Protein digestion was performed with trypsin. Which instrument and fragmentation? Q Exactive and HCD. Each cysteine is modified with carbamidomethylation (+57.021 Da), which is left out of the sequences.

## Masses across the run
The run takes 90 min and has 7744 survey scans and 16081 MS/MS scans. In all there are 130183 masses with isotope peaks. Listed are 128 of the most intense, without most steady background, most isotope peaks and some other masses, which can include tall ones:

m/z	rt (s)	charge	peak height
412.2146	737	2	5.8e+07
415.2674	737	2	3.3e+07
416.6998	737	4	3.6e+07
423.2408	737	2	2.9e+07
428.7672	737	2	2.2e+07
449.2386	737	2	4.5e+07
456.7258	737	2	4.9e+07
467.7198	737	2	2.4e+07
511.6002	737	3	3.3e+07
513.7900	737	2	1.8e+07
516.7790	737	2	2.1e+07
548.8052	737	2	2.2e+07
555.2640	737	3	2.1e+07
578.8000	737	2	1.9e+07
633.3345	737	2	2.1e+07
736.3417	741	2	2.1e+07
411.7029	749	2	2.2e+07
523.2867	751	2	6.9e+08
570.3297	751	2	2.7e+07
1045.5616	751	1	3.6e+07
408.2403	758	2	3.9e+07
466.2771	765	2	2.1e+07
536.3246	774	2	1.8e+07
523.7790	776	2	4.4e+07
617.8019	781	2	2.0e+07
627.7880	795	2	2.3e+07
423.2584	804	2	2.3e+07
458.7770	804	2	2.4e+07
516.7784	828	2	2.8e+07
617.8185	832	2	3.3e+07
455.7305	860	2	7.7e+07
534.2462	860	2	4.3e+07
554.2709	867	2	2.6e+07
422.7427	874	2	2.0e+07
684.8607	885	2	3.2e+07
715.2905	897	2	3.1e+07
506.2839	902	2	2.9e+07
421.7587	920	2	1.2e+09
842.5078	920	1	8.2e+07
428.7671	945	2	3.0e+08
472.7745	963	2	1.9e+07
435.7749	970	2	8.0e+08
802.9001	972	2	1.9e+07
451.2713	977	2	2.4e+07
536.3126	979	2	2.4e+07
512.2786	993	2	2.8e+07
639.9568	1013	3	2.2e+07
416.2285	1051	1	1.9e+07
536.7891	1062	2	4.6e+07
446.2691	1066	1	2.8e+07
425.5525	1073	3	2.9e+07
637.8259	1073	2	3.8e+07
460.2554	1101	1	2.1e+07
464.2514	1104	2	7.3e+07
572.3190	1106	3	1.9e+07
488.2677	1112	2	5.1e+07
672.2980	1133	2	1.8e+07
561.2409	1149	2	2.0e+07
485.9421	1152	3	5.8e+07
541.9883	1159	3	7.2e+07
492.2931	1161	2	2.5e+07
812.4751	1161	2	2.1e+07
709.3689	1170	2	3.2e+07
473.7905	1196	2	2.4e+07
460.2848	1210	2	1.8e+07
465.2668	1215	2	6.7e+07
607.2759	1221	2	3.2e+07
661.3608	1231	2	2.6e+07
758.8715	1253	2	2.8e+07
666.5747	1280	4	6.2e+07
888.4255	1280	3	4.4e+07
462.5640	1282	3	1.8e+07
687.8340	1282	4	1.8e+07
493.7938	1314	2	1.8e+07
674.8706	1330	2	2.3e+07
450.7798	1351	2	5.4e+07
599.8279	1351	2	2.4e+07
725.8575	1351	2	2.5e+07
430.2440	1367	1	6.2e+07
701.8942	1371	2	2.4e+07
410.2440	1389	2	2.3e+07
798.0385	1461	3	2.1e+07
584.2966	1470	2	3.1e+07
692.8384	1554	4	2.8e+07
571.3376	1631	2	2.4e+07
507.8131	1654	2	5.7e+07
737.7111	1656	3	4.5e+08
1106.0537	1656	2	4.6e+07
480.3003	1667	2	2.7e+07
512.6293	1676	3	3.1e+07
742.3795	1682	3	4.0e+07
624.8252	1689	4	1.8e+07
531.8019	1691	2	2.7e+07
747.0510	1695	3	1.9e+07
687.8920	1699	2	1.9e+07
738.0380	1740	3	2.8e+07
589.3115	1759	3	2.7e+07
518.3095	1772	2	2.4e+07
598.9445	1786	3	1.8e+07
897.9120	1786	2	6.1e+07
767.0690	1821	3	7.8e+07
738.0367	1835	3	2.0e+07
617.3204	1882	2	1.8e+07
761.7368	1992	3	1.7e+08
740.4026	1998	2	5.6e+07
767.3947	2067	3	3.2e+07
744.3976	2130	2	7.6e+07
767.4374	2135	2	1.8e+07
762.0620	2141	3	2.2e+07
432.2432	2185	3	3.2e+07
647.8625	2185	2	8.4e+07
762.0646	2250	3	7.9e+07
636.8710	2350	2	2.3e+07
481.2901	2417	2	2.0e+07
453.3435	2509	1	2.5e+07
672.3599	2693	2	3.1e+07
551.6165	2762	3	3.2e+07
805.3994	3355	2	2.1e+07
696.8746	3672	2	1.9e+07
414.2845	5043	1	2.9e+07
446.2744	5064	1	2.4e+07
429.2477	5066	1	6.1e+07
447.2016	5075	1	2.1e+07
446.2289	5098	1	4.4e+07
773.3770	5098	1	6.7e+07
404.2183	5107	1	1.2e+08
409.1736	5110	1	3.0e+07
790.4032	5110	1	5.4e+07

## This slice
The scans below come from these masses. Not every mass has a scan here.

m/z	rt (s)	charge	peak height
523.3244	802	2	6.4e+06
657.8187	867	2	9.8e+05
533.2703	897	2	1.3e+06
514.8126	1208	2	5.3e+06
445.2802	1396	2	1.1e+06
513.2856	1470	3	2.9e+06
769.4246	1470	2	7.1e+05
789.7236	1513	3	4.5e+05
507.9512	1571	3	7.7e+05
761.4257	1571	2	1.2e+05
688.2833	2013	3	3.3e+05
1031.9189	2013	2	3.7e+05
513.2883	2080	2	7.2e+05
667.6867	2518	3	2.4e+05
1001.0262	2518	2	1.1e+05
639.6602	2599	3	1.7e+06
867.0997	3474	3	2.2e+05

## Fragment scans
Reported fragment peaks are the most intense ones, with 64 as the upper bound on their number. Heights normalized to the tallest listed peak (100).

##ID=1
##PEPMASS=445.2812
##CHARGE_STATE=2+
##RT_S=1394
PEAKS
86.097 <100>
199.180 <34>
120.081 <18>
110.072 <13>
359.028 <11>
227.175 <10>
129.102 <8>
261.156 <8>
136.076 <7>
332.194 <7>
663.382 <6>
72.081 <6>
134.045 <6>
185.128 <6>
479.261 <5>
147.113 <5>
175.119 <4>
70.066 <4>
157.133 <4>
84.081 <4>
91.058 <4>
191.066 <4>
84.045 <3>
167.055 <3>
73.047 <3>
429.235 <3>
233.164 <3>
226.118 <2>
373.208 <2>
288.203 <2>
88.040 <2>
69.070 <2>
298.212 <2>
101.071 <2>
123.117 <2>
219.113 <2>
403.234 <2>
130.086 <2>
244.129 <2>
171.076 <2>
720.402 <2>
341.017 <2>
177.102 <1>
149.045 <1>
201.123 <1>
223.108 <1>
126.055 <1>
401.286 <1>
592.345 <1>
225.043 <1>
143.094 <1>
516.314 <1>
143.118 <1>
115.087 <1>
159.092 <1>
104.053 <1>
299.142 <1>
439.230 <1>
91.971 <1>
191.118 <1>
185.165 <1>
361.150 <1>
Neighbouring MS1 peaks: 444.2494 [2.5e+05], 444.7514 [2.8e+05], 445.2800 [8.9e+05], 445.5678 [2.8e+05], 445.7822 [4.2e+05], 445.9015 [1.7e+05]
Fragment annotation: 147.11 y_1 +K; 332.19 y_3 +NA; 479.26 y_4 +F; 592.35 y_5 +I; 663.38 y_6 +A; 227.18 b_2 +IL; 298.21 b_3 +A; 129.10 y_1-H2O; 130.09 y_1-NH3; 201.12 y_2-NH3; 199.18 a_2; 157.13 int. LA-CO; 185.13 int. LA; 84.08 immonium K-NH3; 86.10 immonium L/I; 120.08 immonium F
Peptide call: ILAIFNAK
Reliability: 0.95
Alternative assignments: nothing close

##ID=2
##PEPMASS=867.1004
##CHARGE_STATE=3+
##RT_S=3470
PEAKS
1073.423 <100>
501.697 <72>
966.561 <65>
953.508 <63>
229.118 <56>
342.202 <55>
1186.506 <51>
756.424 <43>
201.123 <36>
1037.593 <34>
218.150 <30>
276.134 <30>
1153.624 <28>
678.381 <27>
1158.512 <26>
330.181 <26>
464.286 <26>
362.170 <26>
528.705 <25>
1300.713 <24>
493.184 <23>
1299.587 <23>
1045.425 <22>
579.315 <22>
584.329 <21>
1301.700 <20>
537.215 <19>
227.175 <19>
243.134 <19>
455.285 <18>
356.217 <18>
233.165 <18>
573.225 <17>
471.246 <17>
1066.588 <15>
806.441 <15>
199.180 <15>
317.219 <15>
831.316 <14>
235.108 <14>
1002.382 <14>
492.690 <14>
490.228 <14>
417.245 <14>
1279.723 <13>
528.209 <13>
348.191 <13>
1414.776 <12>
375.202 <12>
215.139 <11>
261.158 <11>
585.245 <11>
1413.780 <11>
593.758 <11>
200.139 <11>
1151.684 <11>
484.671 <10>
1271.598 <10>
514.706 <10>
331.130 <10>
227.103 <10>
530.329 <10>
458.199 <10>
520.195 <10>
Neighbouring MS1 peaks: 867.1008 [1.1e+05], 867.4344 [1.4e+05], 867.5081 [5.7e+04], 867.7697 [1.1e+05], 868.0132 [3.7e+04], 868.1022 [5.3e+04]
Fragment annotation: 218.15 y_2 +AK; 317.22 y_3 +V; 464.29 y_4 +F; 579.32 y_5 +D; 678.38 y_6 +V; 806.44 y_7 +Q; 953.51 y_8 +F; 1066.59 y_9 +I; 1153.62 y_10 +S; 1413.78 y_12 +LF; 458.20 b_4; 573.23 b_5 +D; 831.32 b_8 +SGN; 1002.38 b_10 +NG; 501.70 b_10 2+; 1073.42 b_11 +A; 537.22 b_11 2+; 1186.51 b_12 +I; 593.76 b_12 2+; 1299.59 b_13 +L; 200.14 y_2-H2O; 201.12 y_2-NH3; 492.69 b_10-H2O 2+; 493.18 b_10-NH3 2+; 528.21 b_11-H2O 2+; 528.71 b_11-NH3 2+; 585.25 b_12-NH3 2+; 1045.43 a_11; 1158.51 a_12; 1271.60 a_13; 199.18 int. IL-CO; 227.18 int. IL; 233.17 int. LF-CO; 235.11 int. FS; 261.16 int. LF; 276.13 int. FQ; 330.18 int. LFS-H2O; 348.19 int. LFS; 362.17 int. VDF; 375.20 int. FQV; 490.23 int. FQVD; 1414.78 y_12 iso1
Peptide call: ARDDDSGNNGAILFSIFQVDFVAK
Reliability: 0.99
Alternative assignments: nothing close
Another precursor seems to contribute: DLLIEIAPIPEIGVNK [z=2] - 229.12 b_2; 342.20 b_3; 417.25 y_4; 455.29 b_4; 530.33 y_5; 584.33 b_5; 756.42 y_7; 966.56 y_9; 1037.59 y_10; 1279.72 y_12

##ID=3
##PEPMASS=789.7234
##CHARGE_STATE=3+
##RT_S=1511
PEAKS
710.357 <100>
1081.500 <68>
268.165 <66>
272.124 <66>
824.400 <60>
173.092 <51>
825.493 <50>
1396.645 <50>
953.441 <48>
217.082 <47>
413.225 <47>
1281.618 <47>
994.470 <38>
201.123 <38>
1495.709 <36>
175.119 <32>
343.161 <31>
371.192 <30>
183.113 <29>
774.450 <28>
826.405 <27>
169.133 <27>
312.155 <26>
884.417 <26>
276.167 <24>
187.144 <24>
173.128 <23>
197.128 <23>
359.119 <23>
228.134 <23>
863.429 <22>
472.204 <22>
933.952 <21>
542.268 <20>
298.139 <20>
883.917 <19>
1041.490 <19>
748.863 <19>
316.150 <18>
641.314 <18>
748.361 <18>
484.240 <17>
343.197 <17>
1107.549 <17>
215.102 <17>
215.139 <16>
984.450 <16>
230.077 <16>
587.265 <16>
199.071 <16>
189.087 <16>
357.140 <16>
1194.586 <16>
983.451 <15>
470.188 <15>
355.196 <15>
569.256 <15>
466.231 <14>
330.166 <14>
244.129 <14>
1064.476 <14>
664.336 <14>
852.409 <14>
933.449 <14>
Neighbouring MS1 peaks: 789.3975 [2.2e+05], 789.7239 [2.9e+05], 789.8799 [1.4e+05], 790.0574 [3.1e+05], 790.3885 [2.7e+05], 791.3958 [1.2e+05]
Fragment annotation: 175.12 y_1 +R; 276.17 y_2 +T; 413.23 y_3 +H; 1495.71 y_13; 748.36 y_13 2+; 826.41 y_15 2+ +GV; 883.92 y_16 2+ +D; 933.45 y_17 2+ +V; 1041.49 y_19 2+ +SE; 173.09 b_2 +AT; 268.17 b_3-H2O; 355.20 b_4-H2O; 484.24 b_5-H2O; 272.12 int. VDG; 298.14 int. SEV-H2O; 312.16 int. ISE-H2O; 316.15 int. SEV; 330.17 int. ISE; 371.19 int. IQE; 748.86 y_13 2+ iso1; 884.42 y_16 2+ iso1; 933.95 y_17 2+ iso1
Peptide call: ATISEVDGVIDSIQENPADHTR
Reliability: 0.90
Alternative assignments: nothing close

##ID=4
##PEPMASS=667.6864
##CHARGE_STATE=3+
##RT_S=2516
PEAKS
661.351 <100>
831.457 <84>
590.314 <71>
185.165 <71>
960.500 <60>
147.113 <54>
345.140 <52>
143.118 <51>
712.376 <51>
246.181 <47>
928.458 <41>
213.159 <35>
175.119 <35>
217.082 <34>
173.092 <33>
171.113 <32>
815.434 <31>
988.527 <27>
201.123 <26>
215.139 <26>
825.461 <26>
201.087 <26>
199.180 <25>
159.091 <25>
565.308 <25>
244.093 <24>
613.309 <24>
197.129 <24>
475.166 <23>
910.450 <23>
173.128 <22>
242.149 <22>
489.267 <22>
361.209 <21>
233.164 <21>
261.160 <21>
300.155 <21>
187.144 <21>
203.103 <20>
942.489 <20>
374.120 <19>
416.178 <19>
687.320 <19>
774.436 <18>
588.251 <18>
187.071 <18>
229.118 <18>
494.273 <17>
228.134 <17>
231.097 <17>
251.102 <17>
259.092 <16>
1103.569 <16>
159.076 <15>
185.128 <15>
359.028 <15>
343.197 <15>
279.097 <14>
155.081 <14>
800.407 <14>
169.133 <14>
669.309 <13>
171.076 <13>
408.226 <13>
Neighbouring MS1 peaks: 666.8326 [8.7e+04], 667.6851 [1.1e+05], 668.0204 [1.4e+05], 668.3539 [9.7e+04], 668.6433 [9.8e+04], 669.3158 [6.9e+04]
Fragment annotation: 147.11 y_1 +K; 246.18 y_2 +V; 361.21 y_3 +D; 489.27 y_4 +Q; 590.31 y_5 +T; 661.35 y_6 +A; 774.44 y_7 +L; 831.46 y_8 +G; 960.50 y_9 +E; 213.16 b_2 +VL; 687.32 b_6; 800.41 b_7 +L; 928.46 b_9 +AG; 343.20 y_3-H2O; 942.49 y_9-H2O; 669.31 b_6-H2O; 910.45 b_9-H2O; 185.17 a_2; 143.12 int. GI-CO; 155.08 int. AT-H2O; 159.08 int. EG-CO; 171.11 int. GI; 173.09 int. AT; 185.13 int. LA; 187.07 int. EG; 187.14 int. LT-CO; 197.13 int. LT-H2O; 215.14 int. LT; 217.08 int. TD; 231.10 int. EE-CO; 242.15 int. LAG; 244.09 int. QD; 259.09 int. EE; 300.16 int. GIE; 345.14 int. TQD; 374.12 int. DEE; 416.18 int. ATQD; 475.17 int. TDEE
Peptide call: VLTDEELAGIEGLATQDVK
Reliability: 0.99
Alternative assignments: nothing close

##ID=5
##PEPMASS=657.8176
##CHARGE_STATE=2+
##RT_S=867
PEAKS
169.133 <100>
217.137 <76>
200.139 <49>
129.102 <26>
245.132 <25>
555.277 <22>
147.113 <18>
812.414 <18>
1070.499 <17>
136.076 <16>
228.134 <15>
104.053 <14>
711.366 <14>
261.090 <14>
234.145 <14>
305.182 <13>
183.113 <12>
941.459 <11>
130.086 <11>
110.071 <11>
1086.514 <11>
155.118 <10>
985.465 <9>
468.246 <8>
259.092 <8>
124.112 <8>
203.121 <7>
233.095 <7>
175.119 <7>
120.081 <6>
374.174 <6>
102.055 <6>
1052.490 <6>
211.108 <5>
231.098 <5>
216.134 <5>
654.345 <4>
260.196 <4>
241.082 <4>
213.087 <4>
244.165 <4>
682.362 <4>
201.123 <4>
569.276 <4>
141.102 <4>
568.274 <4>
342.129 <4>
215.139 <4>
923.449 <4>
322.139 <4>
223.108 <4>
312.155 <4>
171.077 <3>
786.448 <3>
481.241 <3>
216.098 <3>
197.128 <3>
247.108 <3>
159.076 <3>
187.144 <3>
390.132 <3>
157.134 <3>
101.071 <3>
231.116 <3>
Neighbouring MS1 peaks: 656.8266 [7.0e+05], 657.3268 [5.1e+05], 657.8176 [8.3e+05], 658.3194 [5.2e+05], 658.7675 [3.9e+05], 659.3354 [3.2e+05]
Fragment annotation: 147.11 y_1 +K; 234.15 y_2 +S; 305.18 y_3 +A; 468.25 y_4 +Y; 555.28 y_5 +S; 654.35 y_6 +V; 711.37 y_7 +G; 812.41 y_8 +T; 941.46 y_9 +E; 1070.50 y_10 +E; 245.13 b_2 +LM; 374.17 b_3 +E; 129.10 y_1-H2O; 130.09 y_1-NH3; 216.13 y_2-H2O; 923.45 y_9-H2O; 1052.49 y_10-H2O; 217.14 a_2; 159.08 int. TG; 213.09 int. ET-H2O; 231.10 int. ET; 233.10 int. ME-CO; 241.08 int. EE-H2O; 259.09 int. EE; 261.09 int. ME; 322.14 int. SYA; 390.13 int. MEE; 102.06 immonium E; 104.05 immonium M; 136.08 immonium Y
Peptide call: LMEETGVSYASK
Reliability: 0.99
Alternative assignments: nothing close

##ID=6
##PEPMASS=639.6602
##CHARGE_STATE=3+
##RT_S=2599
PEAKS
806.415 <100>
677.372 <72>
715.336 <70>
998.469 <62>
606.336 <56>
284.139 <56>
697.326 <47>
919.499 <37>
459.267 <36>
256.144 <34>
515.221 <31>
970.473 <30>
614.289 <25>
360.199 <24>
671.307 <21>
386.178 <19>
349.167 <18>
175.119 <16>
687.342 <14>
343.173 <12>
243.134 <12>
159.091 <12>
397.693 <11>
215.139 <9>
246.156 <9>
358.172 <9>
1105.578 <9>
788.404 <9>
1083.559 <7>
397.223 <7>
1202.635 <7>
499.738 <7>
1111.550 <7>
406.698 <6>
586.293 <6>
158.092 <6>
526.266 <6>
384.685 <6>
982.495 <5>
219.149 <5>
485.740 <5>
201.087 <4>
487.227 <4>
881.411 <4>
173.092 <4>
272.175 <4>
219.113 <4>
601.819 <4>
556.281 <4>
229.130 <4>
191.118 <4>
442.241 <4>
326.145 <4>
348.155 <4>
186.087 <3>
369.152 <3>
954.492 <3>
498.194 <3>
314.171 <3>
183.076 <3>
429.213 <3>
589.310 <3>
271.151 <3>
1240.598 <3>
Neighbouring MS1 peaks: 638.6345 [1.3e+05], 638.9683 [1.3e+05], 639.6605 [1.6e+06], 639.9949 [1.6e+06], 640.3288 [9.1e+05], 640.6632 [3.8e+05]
Fragment annotation: 175.12 y_1 +R; 246.16 y_2 +A; 360.20 y_3 +N; 459.27 y_4 +V; 606.34 y_5 +F; 677.37 y_6 +A; 806.42 y_7 +E; 919.50 y_8 +I; 1105.58 y_9 +W; 1202.64 y_10 +P; 601.82 y_10 2+; 271.15 b_2 +RN; 386.18 b_3 +D; 515.22 b_4 +E; 614.29 b_5 +V; 715.34 b_6 +T; 358.17 b_6 2+; 406.70 b_7 2+ +P; 998.47 b_8 +W; 499.74 b_8 2+; 1111.55 b_9 +I; 556.28 b_9 2+; 1240.60 b_10 +E; 158.09 y_1-NH3; 229.13 y_2-NH3; 343.17 y_3-NH3; 442.24 y_4-NH3; 589.31 y_5-NH3; 788.40 y_7-H2O; 369.15 b_3-NH3; 498.19 b_4-NH3; 697.33 b_6-H2O; 349.17 b_6-H2O 2+; 397.69 b_7-H2O 2+; 487.23 a_4; 586.29 a_5; 687.34 a_6; 970.47 a_8; 1083.56 a_9; 173.09 int. EA-CO; 183.08 int. EA-H2O; 186.09 int. NA; 191.12 int. AF-CO; 201.09 int. EA; 215.14 int. IE-CO; 219.11 int. AF; 243.13 int. IE; 256.14 int. PW-CO; 284.14 int. PW; 314.17 int. IEA; 348.16 int. EAF; 397.22 int. PWI; 429.21 int. WIE; 526.27 int. PWIE; 159.09 immonium W
Peptide call: RNDEVTPWIEAFVNAR
Reliability: 0.99
Alternative assignments: nothing close

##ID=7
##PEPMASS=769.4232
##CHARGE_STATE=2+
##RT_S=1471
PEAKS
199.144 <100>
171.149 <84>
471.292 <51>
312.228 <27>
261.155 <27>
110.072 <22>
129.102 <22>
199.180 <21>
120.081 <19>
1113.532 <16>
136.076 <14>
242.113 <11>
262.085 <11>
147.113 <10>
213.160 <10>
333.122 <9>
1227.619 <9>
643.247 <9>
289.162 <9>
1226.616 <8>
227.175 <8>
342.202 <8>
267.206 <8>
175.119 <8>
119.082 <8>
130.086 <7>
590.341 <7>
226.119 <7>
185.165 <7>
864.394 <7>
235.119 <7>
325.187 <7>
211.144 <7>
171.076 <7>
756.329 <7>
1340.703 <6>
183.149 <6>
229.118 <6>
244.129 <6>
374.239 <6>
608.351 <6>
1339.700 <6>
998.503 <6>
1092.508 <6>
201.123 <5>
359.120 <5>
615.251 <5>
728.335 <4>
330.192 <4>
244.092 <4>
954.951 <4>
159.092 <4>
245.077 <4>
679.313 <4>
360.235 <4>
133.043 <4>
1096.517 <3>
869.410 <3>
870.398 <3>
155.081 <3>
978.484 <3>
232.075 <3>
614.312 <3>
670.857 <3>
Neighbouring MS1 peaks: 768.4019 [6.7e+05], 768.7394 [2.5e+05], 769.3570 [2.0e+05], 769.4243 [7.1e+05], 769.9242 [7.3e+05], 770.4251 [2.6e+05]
Fragment annotation: 147.11 y_1 +K; 261.16 y_2 +N; 374.24 y_3 +L; 471.29 y_4 +P; 608.35 y_5 +H; 998.50 y_8 +ENF; 1113.53 y_9 +D; 1226.62 y_10 +L; 1339.70 y_11 +L; 199.14 b_2 +VV; 312.23 b_3 +L; 129.10 y_1-H2O; 130.09 y_1-NH3; 244.13 y_2-NH3; 171.15 a_2; 183.15 int. PL-CO; 185.17 int. VL-CO; 199.18 int. LL-CO; 201.12 int. LD-CO; 211.14 int. PL; 213.16 int. VL; 227.18 int. LL; 229.12 int. LD; 235.12 int. HP; 244.09 int. EN; 245.08 int. DE; 325.19 int. PLN; 342.20 int. LLD; 359.12 int. DEN; 110.07 immonium H; 120.08 immonium F; 1227.62 y_10 iso1; 1340.70 y_11 iso1
Peptide call: VVLLDENFHPLNK
Reliability: 0.99
Alternative assignments: nothing close

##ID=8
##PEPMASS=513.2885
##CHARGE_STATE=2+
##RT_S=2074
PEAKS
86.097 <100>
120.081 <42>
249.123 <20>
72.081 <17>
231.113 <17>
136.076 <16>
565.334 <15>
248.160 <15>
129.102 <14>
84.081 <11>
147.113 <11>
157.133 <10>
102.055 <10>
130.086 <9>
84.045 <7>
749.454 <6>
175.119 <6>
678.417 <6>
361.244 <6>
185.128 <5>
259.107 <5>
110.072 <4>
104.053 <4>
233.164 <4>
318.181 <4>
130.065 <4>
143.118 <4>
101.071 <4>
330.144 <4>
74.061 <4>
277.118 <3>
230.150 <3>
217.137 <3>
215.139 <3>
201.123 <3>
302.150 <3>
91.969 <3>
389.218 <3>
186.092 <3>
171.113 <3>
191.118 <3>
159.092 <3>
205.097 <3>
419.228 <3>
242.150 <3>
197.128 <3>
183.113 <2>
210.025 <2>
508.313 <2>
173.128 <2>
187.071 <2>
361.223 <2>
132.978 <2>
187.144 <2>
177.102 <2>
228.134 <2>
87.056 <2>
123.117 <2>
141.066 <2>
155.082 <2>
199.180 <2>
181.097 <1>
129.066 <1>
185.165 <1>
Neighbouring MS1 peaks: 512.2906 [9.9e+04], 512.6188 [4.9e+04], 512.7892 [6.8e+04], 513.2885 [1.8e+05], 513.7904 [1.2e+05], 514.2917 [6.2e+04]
Fragment annotation: 147.11 y_1 +K; 248.16 y_2 +T; 361.24 y_3 +I; 508.31 y_4 +F; 565.33 y_5 +G; 678.42 y_6 +L; 749.45 y_7 +A; 277.12 b_2 +EF; 129.10 y_1-H2O; 130.09 y_1-NH3; 230.15 y_2-H2O; 259.11 b_2-H2O; 330.14 b_3-H2O; 102.06 a_1; 249.12 a_2; 143.12 int. LG-CO; 157.13 int. AL-CO; 171.11 int. LG; 177.10 int. GF-CO; 185.13 int. AL; 187.14 int. IT-CO; 197.13 int. IT-H2O; 205.10 int. GF; 215.14 int. IT; 242.15 int. ALG; 318.18 int. LGF; 389.22 int. FALG; 419.23 int. GFIT; 74.06 immonium T; 84.05 immonium E-H2O; 84.08 immonium K-NH3; 86.10 immonium L/I; 120.08 immonium F
Peptide call: EFALGFITK
Reliability: 0.99
Alternative assignments: nothing close

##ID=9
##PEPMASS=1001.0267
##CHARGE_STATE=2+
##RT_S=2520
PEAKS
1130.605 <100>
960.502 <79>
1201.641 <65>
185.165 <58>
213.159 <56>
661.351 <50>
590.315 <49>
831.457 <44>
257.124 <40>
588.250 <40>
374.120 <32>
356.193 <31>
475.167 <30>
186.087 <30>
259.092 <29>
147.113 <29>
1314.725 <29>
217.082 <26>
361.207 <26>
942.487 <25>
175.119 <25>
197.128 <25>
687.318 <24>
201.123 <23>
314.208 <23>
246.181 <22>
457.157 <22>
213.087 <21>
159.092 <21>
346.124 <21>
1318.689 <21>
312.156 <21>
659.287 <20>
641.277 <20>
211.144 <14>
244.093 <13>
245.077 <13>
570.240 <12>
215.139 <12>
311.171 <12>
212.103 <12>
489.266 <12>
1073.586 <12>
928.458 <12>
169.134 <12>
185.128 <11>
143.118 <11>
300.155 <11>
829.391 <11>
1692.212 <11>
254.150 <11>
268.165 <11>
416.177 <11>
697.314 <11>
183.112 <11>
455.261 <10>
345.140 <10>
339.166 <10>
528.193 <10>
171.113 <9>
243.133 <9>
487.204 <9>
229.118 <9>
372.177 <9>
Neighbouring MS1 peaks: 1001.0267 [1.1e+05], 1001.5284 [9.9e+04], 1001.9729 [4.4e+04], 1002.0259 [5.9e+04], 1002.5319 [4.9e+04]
Same neutral mass as scan 4, in a different charge state and at about the same time. Shared peaks include that scan's y_1, y_2, y_3, y_4, y_5, y_6, y_8 and y_9.
Fragment annotation: 147.11 y_1 +K; 246.18 y_2 +V; 361.21 y_3 +D; 489.27 y_4 +Q; 590.32 y_5 +T; 661.35 y_6 +A; 831.46 y_8 +GL; 960.50 y_9 +E; 1073.59 y_10 +I; 1130.61 y_11 +G; 1201.64 y_12 +A; 1314.73 y_13 +L; 213.16 b_2 +VL; 314.21 b_3 +T; 687.32 b_6 +DEE; 928.46 b_9 +LAG; 942.49 y_9-H2O; 185.17 a_2; 143.12 int. GI-CO; 171.11 int. GI; 185.13 int. LA; 197.13 int. LT-H2O; 215.14 int. LT; 217.08 int. TD; 243.13 int. EL; 244.09 int. QD; 245.08 int. DE; 259.09 int. EE; 300.16 int. GIE; 345.14 int. TQD; 346.12 int. TDE; 372.18 int. EEL; 374.12 int. DEE; 416.18 int. ATQD; 475.17 int. TDEE; 487.20 int. DEEL
Peptide call: VLTDEELAGIEGLATQDVK
Reliability: 0.99
Alternative assignments: nothing close

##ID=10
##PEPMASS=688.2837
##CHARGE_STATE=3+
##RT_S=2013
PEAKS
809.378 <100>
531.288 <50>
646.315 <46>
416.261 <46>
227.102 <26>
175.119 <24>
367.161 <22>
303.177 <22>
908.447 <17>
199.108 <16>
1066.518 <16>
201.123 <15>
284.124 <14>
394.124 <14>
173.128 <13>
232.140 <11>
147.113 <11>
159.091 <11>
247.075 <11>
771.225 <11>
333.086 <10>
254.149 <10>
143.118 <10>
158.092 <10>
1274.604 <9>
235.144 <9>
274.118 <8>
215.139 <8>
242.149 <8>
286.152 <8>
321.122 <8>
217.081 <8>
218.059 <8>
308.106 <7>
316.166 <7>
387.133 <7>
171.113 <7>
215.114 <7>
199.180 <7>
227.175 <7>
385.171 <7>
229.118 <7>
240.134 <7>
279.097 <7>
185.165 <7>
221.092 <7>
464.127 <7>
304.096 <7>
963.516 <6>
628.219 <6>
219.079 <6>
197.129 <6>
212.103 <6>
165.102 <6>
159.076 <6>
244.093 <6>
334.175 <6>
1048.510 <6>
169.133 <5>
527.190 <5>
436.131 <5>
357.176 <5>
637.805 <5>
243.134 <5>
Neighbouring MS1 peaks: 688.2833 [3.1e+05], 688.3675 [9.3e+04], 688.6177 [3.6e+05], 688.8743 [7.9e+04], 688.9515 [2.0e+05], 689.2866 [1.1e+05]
Fragment annotation: 175.12 y_1 +R; 232.14 y_2 +G; 303.18 y_3 +A; 416.26 y_4 +I; 531.29 y_5 +D; 646.32 y_6 +D; 809.38 y_7 +Y; 908.45 y_8 +V; 1066.52 y_10 +GT; 247.08 b_2 +MD; 304.10 b_3 +G; 464.13 b_4 +C; 771.23 b_6 +FC; 158.09 y_1-NH3; 215.11 y_2-NH3; 286.15 y_3-NH3; 1048.51 y_10-H2O; 1274.60 y_12-H2O; 637.81 y_12-H2O 2+; 219.08 a_2; 436.13 a_4; 159.08 int. GT; 173.13 int. TV-CO; 199.11 int. PE-CO; 201.12 int. TV; 218.06 int. GC; 227.10 int. PE; 229.12 int. DI; 242.15 int. IAG; 279.10 int. YD; 284.12 int. PEG; 308.11 int. CF; 333.09 int. DGC; 357.18 int. DIAG; 385.17 int. PEGT; 387.13 int. CPE; 394.12 int. YDD
Peptide call: MDGCFCPEGTVYDDIAGR
Reliability: 0.99
Alternative assignments: nothing close

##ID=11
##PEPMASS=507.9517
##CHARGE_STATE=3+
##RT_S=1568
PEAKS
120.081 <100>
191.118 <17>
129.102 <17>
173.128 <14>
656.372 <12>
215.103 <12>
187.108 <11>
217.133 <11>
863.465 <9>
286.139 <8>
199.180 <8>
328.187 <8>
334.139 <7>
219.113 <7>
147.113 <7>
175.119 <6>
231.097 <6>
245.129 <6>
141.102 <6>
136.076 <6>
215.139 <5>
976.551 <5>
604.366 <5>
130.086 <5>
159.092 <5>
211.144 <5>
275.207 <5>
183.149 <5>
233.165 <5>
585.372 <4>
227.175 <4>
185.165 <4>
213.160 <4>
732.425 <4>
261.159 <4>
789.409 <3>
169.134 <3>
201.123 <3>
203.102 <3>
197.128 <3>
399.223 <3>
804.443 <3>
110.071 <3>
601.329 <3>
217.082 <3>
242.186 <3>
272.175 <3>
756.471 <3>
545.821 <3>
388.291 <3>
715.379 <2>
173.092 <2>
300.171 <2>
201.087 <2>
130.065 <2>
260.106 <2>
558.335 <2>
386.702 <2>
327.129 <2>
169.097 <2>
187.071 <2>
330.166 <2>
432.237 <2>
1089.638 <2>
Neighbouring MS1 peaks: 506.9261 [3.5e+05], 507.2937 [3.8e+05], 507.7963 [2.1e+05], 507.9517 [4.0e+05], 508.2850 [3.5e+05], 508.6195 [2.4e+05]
Fragment annotation: 147.11 y_1 +K; 275.21 y_2 +K; 388.29 y_3 +L; 604.37 y_5 +SE; 732.43 y_6 +Q; 863.47 y_7 +M; 432.24 y_7 2+; 976.55 y_8 +L; 1089.64 y_9 +L; 219.11 b_2 +FA; 334.14 b_3 +D; 129.10 y_1-H2O; 130.09 y_1-NH3; 191.12 a_2; 185.17 int. VL-CO; 187.07 int. AD; 187.11 int. DV-CO; 199.18 int. LL-CO; 213.16 int. VL; 215.10 int. DV; 217.08 int. SE; 227.18 int. LL; 242.19 int. LK; 260.11 int. MQ; 286.14 int. ADV; 328.19 int. DVL; 330.17 int. SEL; 399.22 int. ADVL; 120.08 immonium F
Peptide call: FADVLLMQSELKK
Reliability: 0.99
Alternative assignments: nothing close

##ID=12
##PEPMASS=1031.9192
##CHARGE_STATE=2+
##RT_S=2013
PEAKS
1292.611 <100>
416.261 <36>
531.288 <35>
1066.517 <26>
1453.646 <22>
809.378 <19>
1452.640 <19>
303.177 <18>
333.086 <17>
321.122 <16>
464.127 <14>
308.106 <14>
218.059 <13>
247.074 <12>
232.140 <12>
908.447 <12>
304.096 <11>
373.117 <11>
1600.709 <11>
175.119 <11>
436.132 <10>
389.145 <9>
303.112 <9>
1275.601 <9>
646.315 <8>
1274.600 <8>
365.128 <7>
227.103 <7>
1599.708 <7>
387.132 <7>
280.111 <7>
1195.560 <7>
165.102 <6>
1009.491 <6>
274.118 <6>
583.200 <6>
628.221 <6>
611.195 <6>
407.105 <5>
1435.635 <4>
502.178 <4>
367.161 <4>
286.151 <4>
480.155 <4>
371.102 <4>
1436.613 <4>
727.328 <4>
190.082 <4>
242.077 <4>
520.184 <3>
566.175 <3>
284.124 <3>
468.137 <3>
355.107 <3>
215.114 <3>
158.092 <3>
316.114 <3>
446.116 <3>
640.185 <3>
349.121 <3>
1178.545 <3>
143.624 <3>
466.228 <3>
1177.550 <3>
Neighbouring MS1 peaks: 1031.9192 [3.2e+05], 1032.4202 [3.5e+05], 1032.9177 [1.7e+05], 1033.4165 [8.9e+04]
Same neutral mass as scan 10, in a different charge state and at about the same time. Recurring here: that scan's y_2, y_3, y_4, y_5, y_6, y_7, y_8 and y_10.
Fragment annotation: 175.12 y_1 +R; 232.14 y_2 +G; 303.18 y_3 +A; 416.26 y_4 +I; 531.29 y_5 +D; 646.32 y_6 +D; 809.38 y_7 +Y; 908.45 y_8 +V; 1009.49 y_9 +T; 1066.52 y_10 +G; 1195.56 y_11 +E; 1292.61 y_12 +P; 1452.64 y_13 +C; 1599.71 y_14 +F; 247.07 b_2 +MD; 304.10 b_3 +G; 464.13 b_4 +C; 611.20 b_5 +F; 158.09 y_1-NH3; 215.11 y_2-NH3; 286.15 y_3-NH3; 1177.55 y_11-H2O; 1274.60 y_12-H2O; 446.12 b_4-H2O; 436.13 a_4; 583.20 a_5; 218.06 int. GC; 227.10 int. PE; 280.11 int. CF-CO; 284.12 int. PEG; 308.11 int. CF; 333.09 int. DGC; 365.13 int. GCF; 387.13 int. CPE; 468.14 int. CFC; 480.16 int. DGCF; 1178.55 y_11-H2O iso1; 1275.60 y_12-H2O iso1; 1453.65 y_13 iso1; 1600.71 y_14 iso1
Peptide call: MDGCFCPEGTVYDDIAGR
Reliability: 0.99
Alternative assignments: nothing close

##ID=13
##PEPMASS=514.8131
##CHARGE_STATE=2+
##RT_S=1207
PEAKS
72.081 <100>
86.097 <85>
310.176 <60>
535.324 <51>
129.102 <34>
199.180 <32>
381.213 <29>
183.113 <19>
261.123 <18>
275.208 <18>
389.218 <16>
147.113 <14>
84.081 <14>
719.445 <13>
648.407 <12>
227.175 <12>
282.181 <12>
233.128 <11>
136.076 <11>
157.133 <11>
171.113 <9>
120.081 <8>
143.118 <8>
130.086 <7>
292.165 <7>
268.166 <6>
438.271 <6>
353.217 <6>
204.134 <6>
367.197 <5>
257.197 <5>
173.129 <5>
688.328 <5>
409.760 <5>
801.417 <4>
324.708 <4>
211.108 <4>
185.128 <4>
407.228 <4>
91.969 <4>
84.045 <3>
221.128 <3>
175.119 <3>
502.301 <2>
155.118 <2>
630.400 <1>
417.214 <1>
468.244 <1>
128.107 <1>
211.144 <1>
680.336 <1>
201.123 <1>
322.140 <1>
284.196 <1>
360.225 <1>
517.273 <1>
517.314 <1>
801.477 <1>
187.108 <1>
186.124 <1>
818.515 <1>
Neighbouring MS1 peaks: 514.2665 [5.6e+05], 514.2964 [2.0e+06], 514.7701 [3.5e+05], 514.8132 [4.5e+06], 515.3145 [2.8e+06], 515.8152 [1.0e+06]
Fragment annotation: 147.11 y_1 +K; 275.21 y_2 +K; 438.27 y_3 +Y; 535.32 y_4 +P; 268.17 y_4 2+; 648.41 y_5 +L; 324.71 y_5 2+; 719.45 y_6 +A; 360.23 y_6 2+; 818.52 y_7 +V; 409.76 y_7 2+; 211.11 b_2 +[-17.0265]-QV; 310.18 b_3 +V; 381.21 b_4 +A; 129.10 y_1-H2O; 130.09 y_1-NH3; 257.20 y_2-H2O; 517.31 y_4-H2O; 292.17 b_3-H2O; 84.05 a_1; 183.11 a_2; 282.18 a_3; 353.22 a_4; 143.12 int. VA-CO; 157.13 int. AL-CO; 171.11 int. VA; 185.13 int. AL; 211.14 int. LP; 233.13 int. PY-CO; 261.12 int. PY; 284.20 int. VAL; 389.22 int. PYK; 502.30 int. LPYK; 72.08 immonium V; 84.08 immonium K-NH3; 86.10 immonium L/I; 136.08 immonium Y
Peptide call: [-17.0265]-QVVALPYKK
Reliability: 0.99
Alternative assignments: nothing close

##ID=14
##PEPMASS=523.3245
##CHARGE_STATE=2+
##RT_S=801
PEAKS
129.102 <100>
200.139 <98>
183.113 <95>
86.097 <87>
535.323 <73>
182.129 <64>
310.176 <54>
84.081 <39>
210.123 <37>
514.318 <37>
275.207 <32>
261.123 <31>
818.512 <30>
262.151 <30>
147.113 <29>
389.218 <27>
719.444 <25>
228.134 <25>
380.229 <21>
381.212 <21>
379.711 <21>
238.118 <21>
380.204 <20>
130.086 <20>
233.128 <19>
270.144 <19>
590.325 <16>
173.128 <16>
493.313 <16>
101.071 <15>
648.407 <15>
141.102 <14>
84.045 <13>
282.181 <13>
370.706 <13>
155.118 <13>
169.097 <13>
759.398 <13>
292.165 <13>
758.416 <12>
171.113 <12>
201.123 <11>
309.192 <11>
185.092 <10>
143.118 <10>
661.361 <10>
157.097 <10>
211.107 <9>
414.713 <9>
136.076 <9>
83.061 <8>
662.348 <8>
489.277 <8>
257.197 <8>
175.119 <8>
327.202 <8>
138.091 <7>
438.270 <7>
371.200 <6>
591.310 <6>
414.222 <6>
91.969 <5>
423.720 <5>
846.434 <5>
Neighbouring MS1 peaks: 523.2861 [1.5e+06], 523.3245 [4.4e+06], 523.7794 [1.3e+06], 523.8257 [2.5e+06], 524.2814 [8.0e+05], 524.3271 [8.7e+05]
Against scan 13, this peptide measures about 17.02 Da heavier. Shared peaks include that scan's y_1, y_2, y_3, y_4, y_5, y_6 and y_7. Shifted by that mass: scan 13's b_2 to 228.13, b_3 to 327.20.
Fragment annotation: 147.11 y_1 +K; 275.21 y_2 +K; 438.27 y_3 +Y; 535.32 y_4 +P; 648.41 y_5 +L; 719.44 y_6 +A; 818.51 y_7 +V; 228.13 b_2 +QV; 327.20 b_3 +V; 129.10 y_1-H2O; 130.09 y_1-NH3; 257.20 y_2-H2O; 210.12 b_2-H2O; 211.11 b_2-NH3; 309.19 b_3-H2O; 310.18 b_3-NH3; 380.23 b_4-H2O; 381.21 b_4-NH3; 493.31 b_5-H2O; 101.07 a_1; 200.14 a_2; 514.32 precursor-H2O 2+; 143.12 int. VA-CO; 171.11 int. VA; 233.13 int. PY-CO; 261.12 int. PY; 282.18 int. ALP; 292.17 int. YK; 389.22 int. PYK; 84.05 immonium Q-NH3; 84.08 immonium K-NH3; 86.10 immonium L/I; 136.08 immonium Y
Peptide call: QVVALPYKK
Reliability: 0.99
Alternative assignments: nothing close
Another precursor seems to contribute: LSSPATLNSR [z=2] - 175.12 y_1; 201.12 b_2; 262.15 y_2; 489.28 y_4; 590.33 y_5; 661.36 y_6; 758.42 y_7

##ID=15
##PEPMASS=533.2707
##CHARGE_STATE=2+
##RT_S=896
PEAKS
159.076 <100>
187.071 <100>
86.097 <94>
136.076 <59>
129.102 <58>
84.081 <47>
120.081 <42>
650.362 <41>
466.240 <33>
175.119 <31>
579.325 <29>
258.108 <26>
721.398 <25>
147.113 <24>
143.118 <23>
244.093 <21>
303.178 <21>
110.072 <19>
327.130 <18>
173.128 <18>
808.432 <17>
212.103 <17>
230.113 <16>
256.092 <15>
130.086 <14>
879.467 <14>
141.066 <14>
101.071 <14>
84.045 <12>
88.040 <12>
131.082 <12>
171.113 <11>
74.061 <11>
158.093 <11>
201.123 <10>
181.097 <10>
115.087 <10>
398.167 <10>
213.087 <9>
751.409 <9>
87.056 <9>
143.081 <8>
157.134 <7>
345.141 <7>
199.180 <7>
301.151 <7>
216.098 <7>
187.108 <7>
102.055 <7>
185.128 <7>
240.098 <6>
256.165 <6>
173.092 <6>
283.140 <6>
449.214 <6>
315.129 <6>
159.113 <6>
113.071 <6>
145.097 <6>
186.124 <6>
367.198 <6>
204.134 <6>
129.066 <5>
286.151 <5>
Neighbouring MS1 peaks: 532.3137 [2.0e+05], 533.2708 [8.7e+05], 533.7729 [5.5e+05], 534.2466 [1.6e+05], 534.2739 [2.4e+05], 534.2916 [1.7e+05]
Fragment annotation: 175.12 y_1 +R; 303.18 y_3 +GA; 466.24 y_4 +Y; 579.33 y_5 +L; 650.36 y_6 +A; 721.40 y_7 +A; 808.43 y_8 +S; 879.47 y_9 +A; 187.07 b_2 +DA; 258.11 b_3 +A; 345.14 b_4 +S; 158.09 y_1-NH3; 286.15 y_3-NH3; 449.21 y_4-NH3; 240.10 b_3-H2O; 327.13 b_4-H2O; 398.17 b_5-H2O; 88.04 a_1; 159.08 a_2; 230.11 a_3; 101.07 int. GA-CO; 115.09 int. AA-CO; 129.07 int. GA; 143.08 int. AA; 157.13 int. AL-CO; 185.13 int. AL; 256.17 int. AAL; 301.15 int. AASA; 86.10 immonium L/I; 136.08 immonium Y
Peptide call: DAASAALYGAR
Reliability: 0.99
Alternative assignments: nothing close

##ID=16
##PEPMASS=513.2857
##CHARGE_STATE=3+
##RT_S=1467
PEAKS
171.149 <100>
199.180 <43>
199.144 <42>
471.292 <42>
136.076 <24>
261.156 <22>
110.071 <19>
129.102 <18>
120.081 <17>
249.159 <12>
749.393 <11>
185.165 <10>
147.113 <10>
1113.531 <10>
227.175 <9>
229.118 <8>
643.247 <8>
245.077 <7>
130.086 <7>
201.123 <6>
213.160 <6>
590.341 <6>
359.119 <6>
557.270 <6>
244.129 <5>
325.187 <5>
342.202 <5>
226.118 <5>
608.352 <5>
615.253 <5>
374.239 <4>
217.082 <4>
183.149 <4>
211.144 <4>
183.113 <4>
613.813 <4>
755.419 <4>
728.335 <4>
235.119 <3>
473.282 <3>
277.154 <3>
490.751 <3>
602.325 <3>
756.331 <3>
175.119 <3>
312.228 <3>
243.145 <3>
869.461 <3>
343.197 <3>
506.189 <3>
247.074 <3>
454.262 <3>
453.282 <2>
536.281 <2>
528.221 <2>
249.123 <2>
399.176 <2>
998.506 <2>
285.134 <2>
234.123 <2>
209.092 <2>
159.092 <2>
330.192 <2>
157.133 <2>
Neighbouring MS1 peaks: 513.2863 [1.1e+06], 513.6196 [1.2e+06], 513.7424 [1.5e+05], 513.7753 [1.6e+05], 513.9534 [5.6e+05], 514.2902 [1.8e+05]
The same neutral mass as scan 7, at another charge and at about the same time. The peaks in common include scan 7's b_3, y_1, y_2, y_3, y_4, y_5, y_8 and y_9.
Fragment annotation: 147.11 y_1 +K; 261.16 y_2 +N; 374.24 y_3 +L; 471.29 y_4 +P; 608.35 y_5 +H; 755.42 y_6 +F; 869.46 y_7 +N; 998.51 y_8 +E; 1113.53 y_9 +D; 557.27 y_9 2+; 613.81 y_10 2+ +L; 199.14 b_2 +VV; 312.23 b_3 +L; 129.10 y_1-H2O; 130.09 y_1-NH3; 243.15 y_2-H2O; 244.13 y_2-NH3; 453.28 y_4-H2O; 454.26 y_4-NH3; 490.75 y_8-H2O 2+; 171.15 a_2; 183.15 int. PL-CO; 185.17 int. VL-CO; 199.18 int. LL-CO; 201.12 int. LD-CO; 211.14 int. PL; 213.16 int. VL; 217.08 int. DE-CO; 227.18 int. LL; 229.12 int. LD; 235.12 int. HP; 245.08 int. DE; 285.13 int. FH; 325.19 int. PLN; 342.20 int. LLD; 359.12 int. DEN; 399.18 int. NFH; 506.19 int. DENF; 528.22 int. ENFH; 110.07 immonium H; 120.08 immonium F
Peptide call: VVLLDENFHPLNK
Reliability: 0.99
Alternative assignments: nothing close

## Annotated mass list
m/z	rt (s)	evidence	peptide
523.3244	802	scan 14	QVVALPYKK
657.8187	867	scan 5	LMEETGVSYASK
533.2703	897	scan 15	DAASAALYGAR
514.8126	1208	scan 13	[-17.0265]-QVVALPYKK
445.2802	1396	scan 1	ILAIFNAK
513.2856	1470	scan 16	VVLLDENFHPLNK
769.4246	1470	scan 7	VVLLDENFHPLNK
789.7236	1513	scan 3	ATISEVDGVIDSIQENPADHTR
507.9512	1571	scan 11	FADVLLMQSELKK
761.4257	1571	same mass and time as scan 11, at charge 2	FADVLLMQSELKK
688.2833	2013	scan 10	MDGCFCPEGTVYDDIAGR
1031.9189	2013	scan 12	MDGCFCPEGTVYDDIAGR
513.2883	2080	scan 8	EFALGFITK
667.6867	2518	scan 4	VLTDEELAGIEGLATQDVK
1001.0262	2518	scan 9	VLTDEELAGIEGLATQDVK
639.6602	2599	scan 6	RNDEVTPWIEAFVNAR
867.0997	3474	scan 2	ARDDDSGNNGAILFSIFQVDFVAK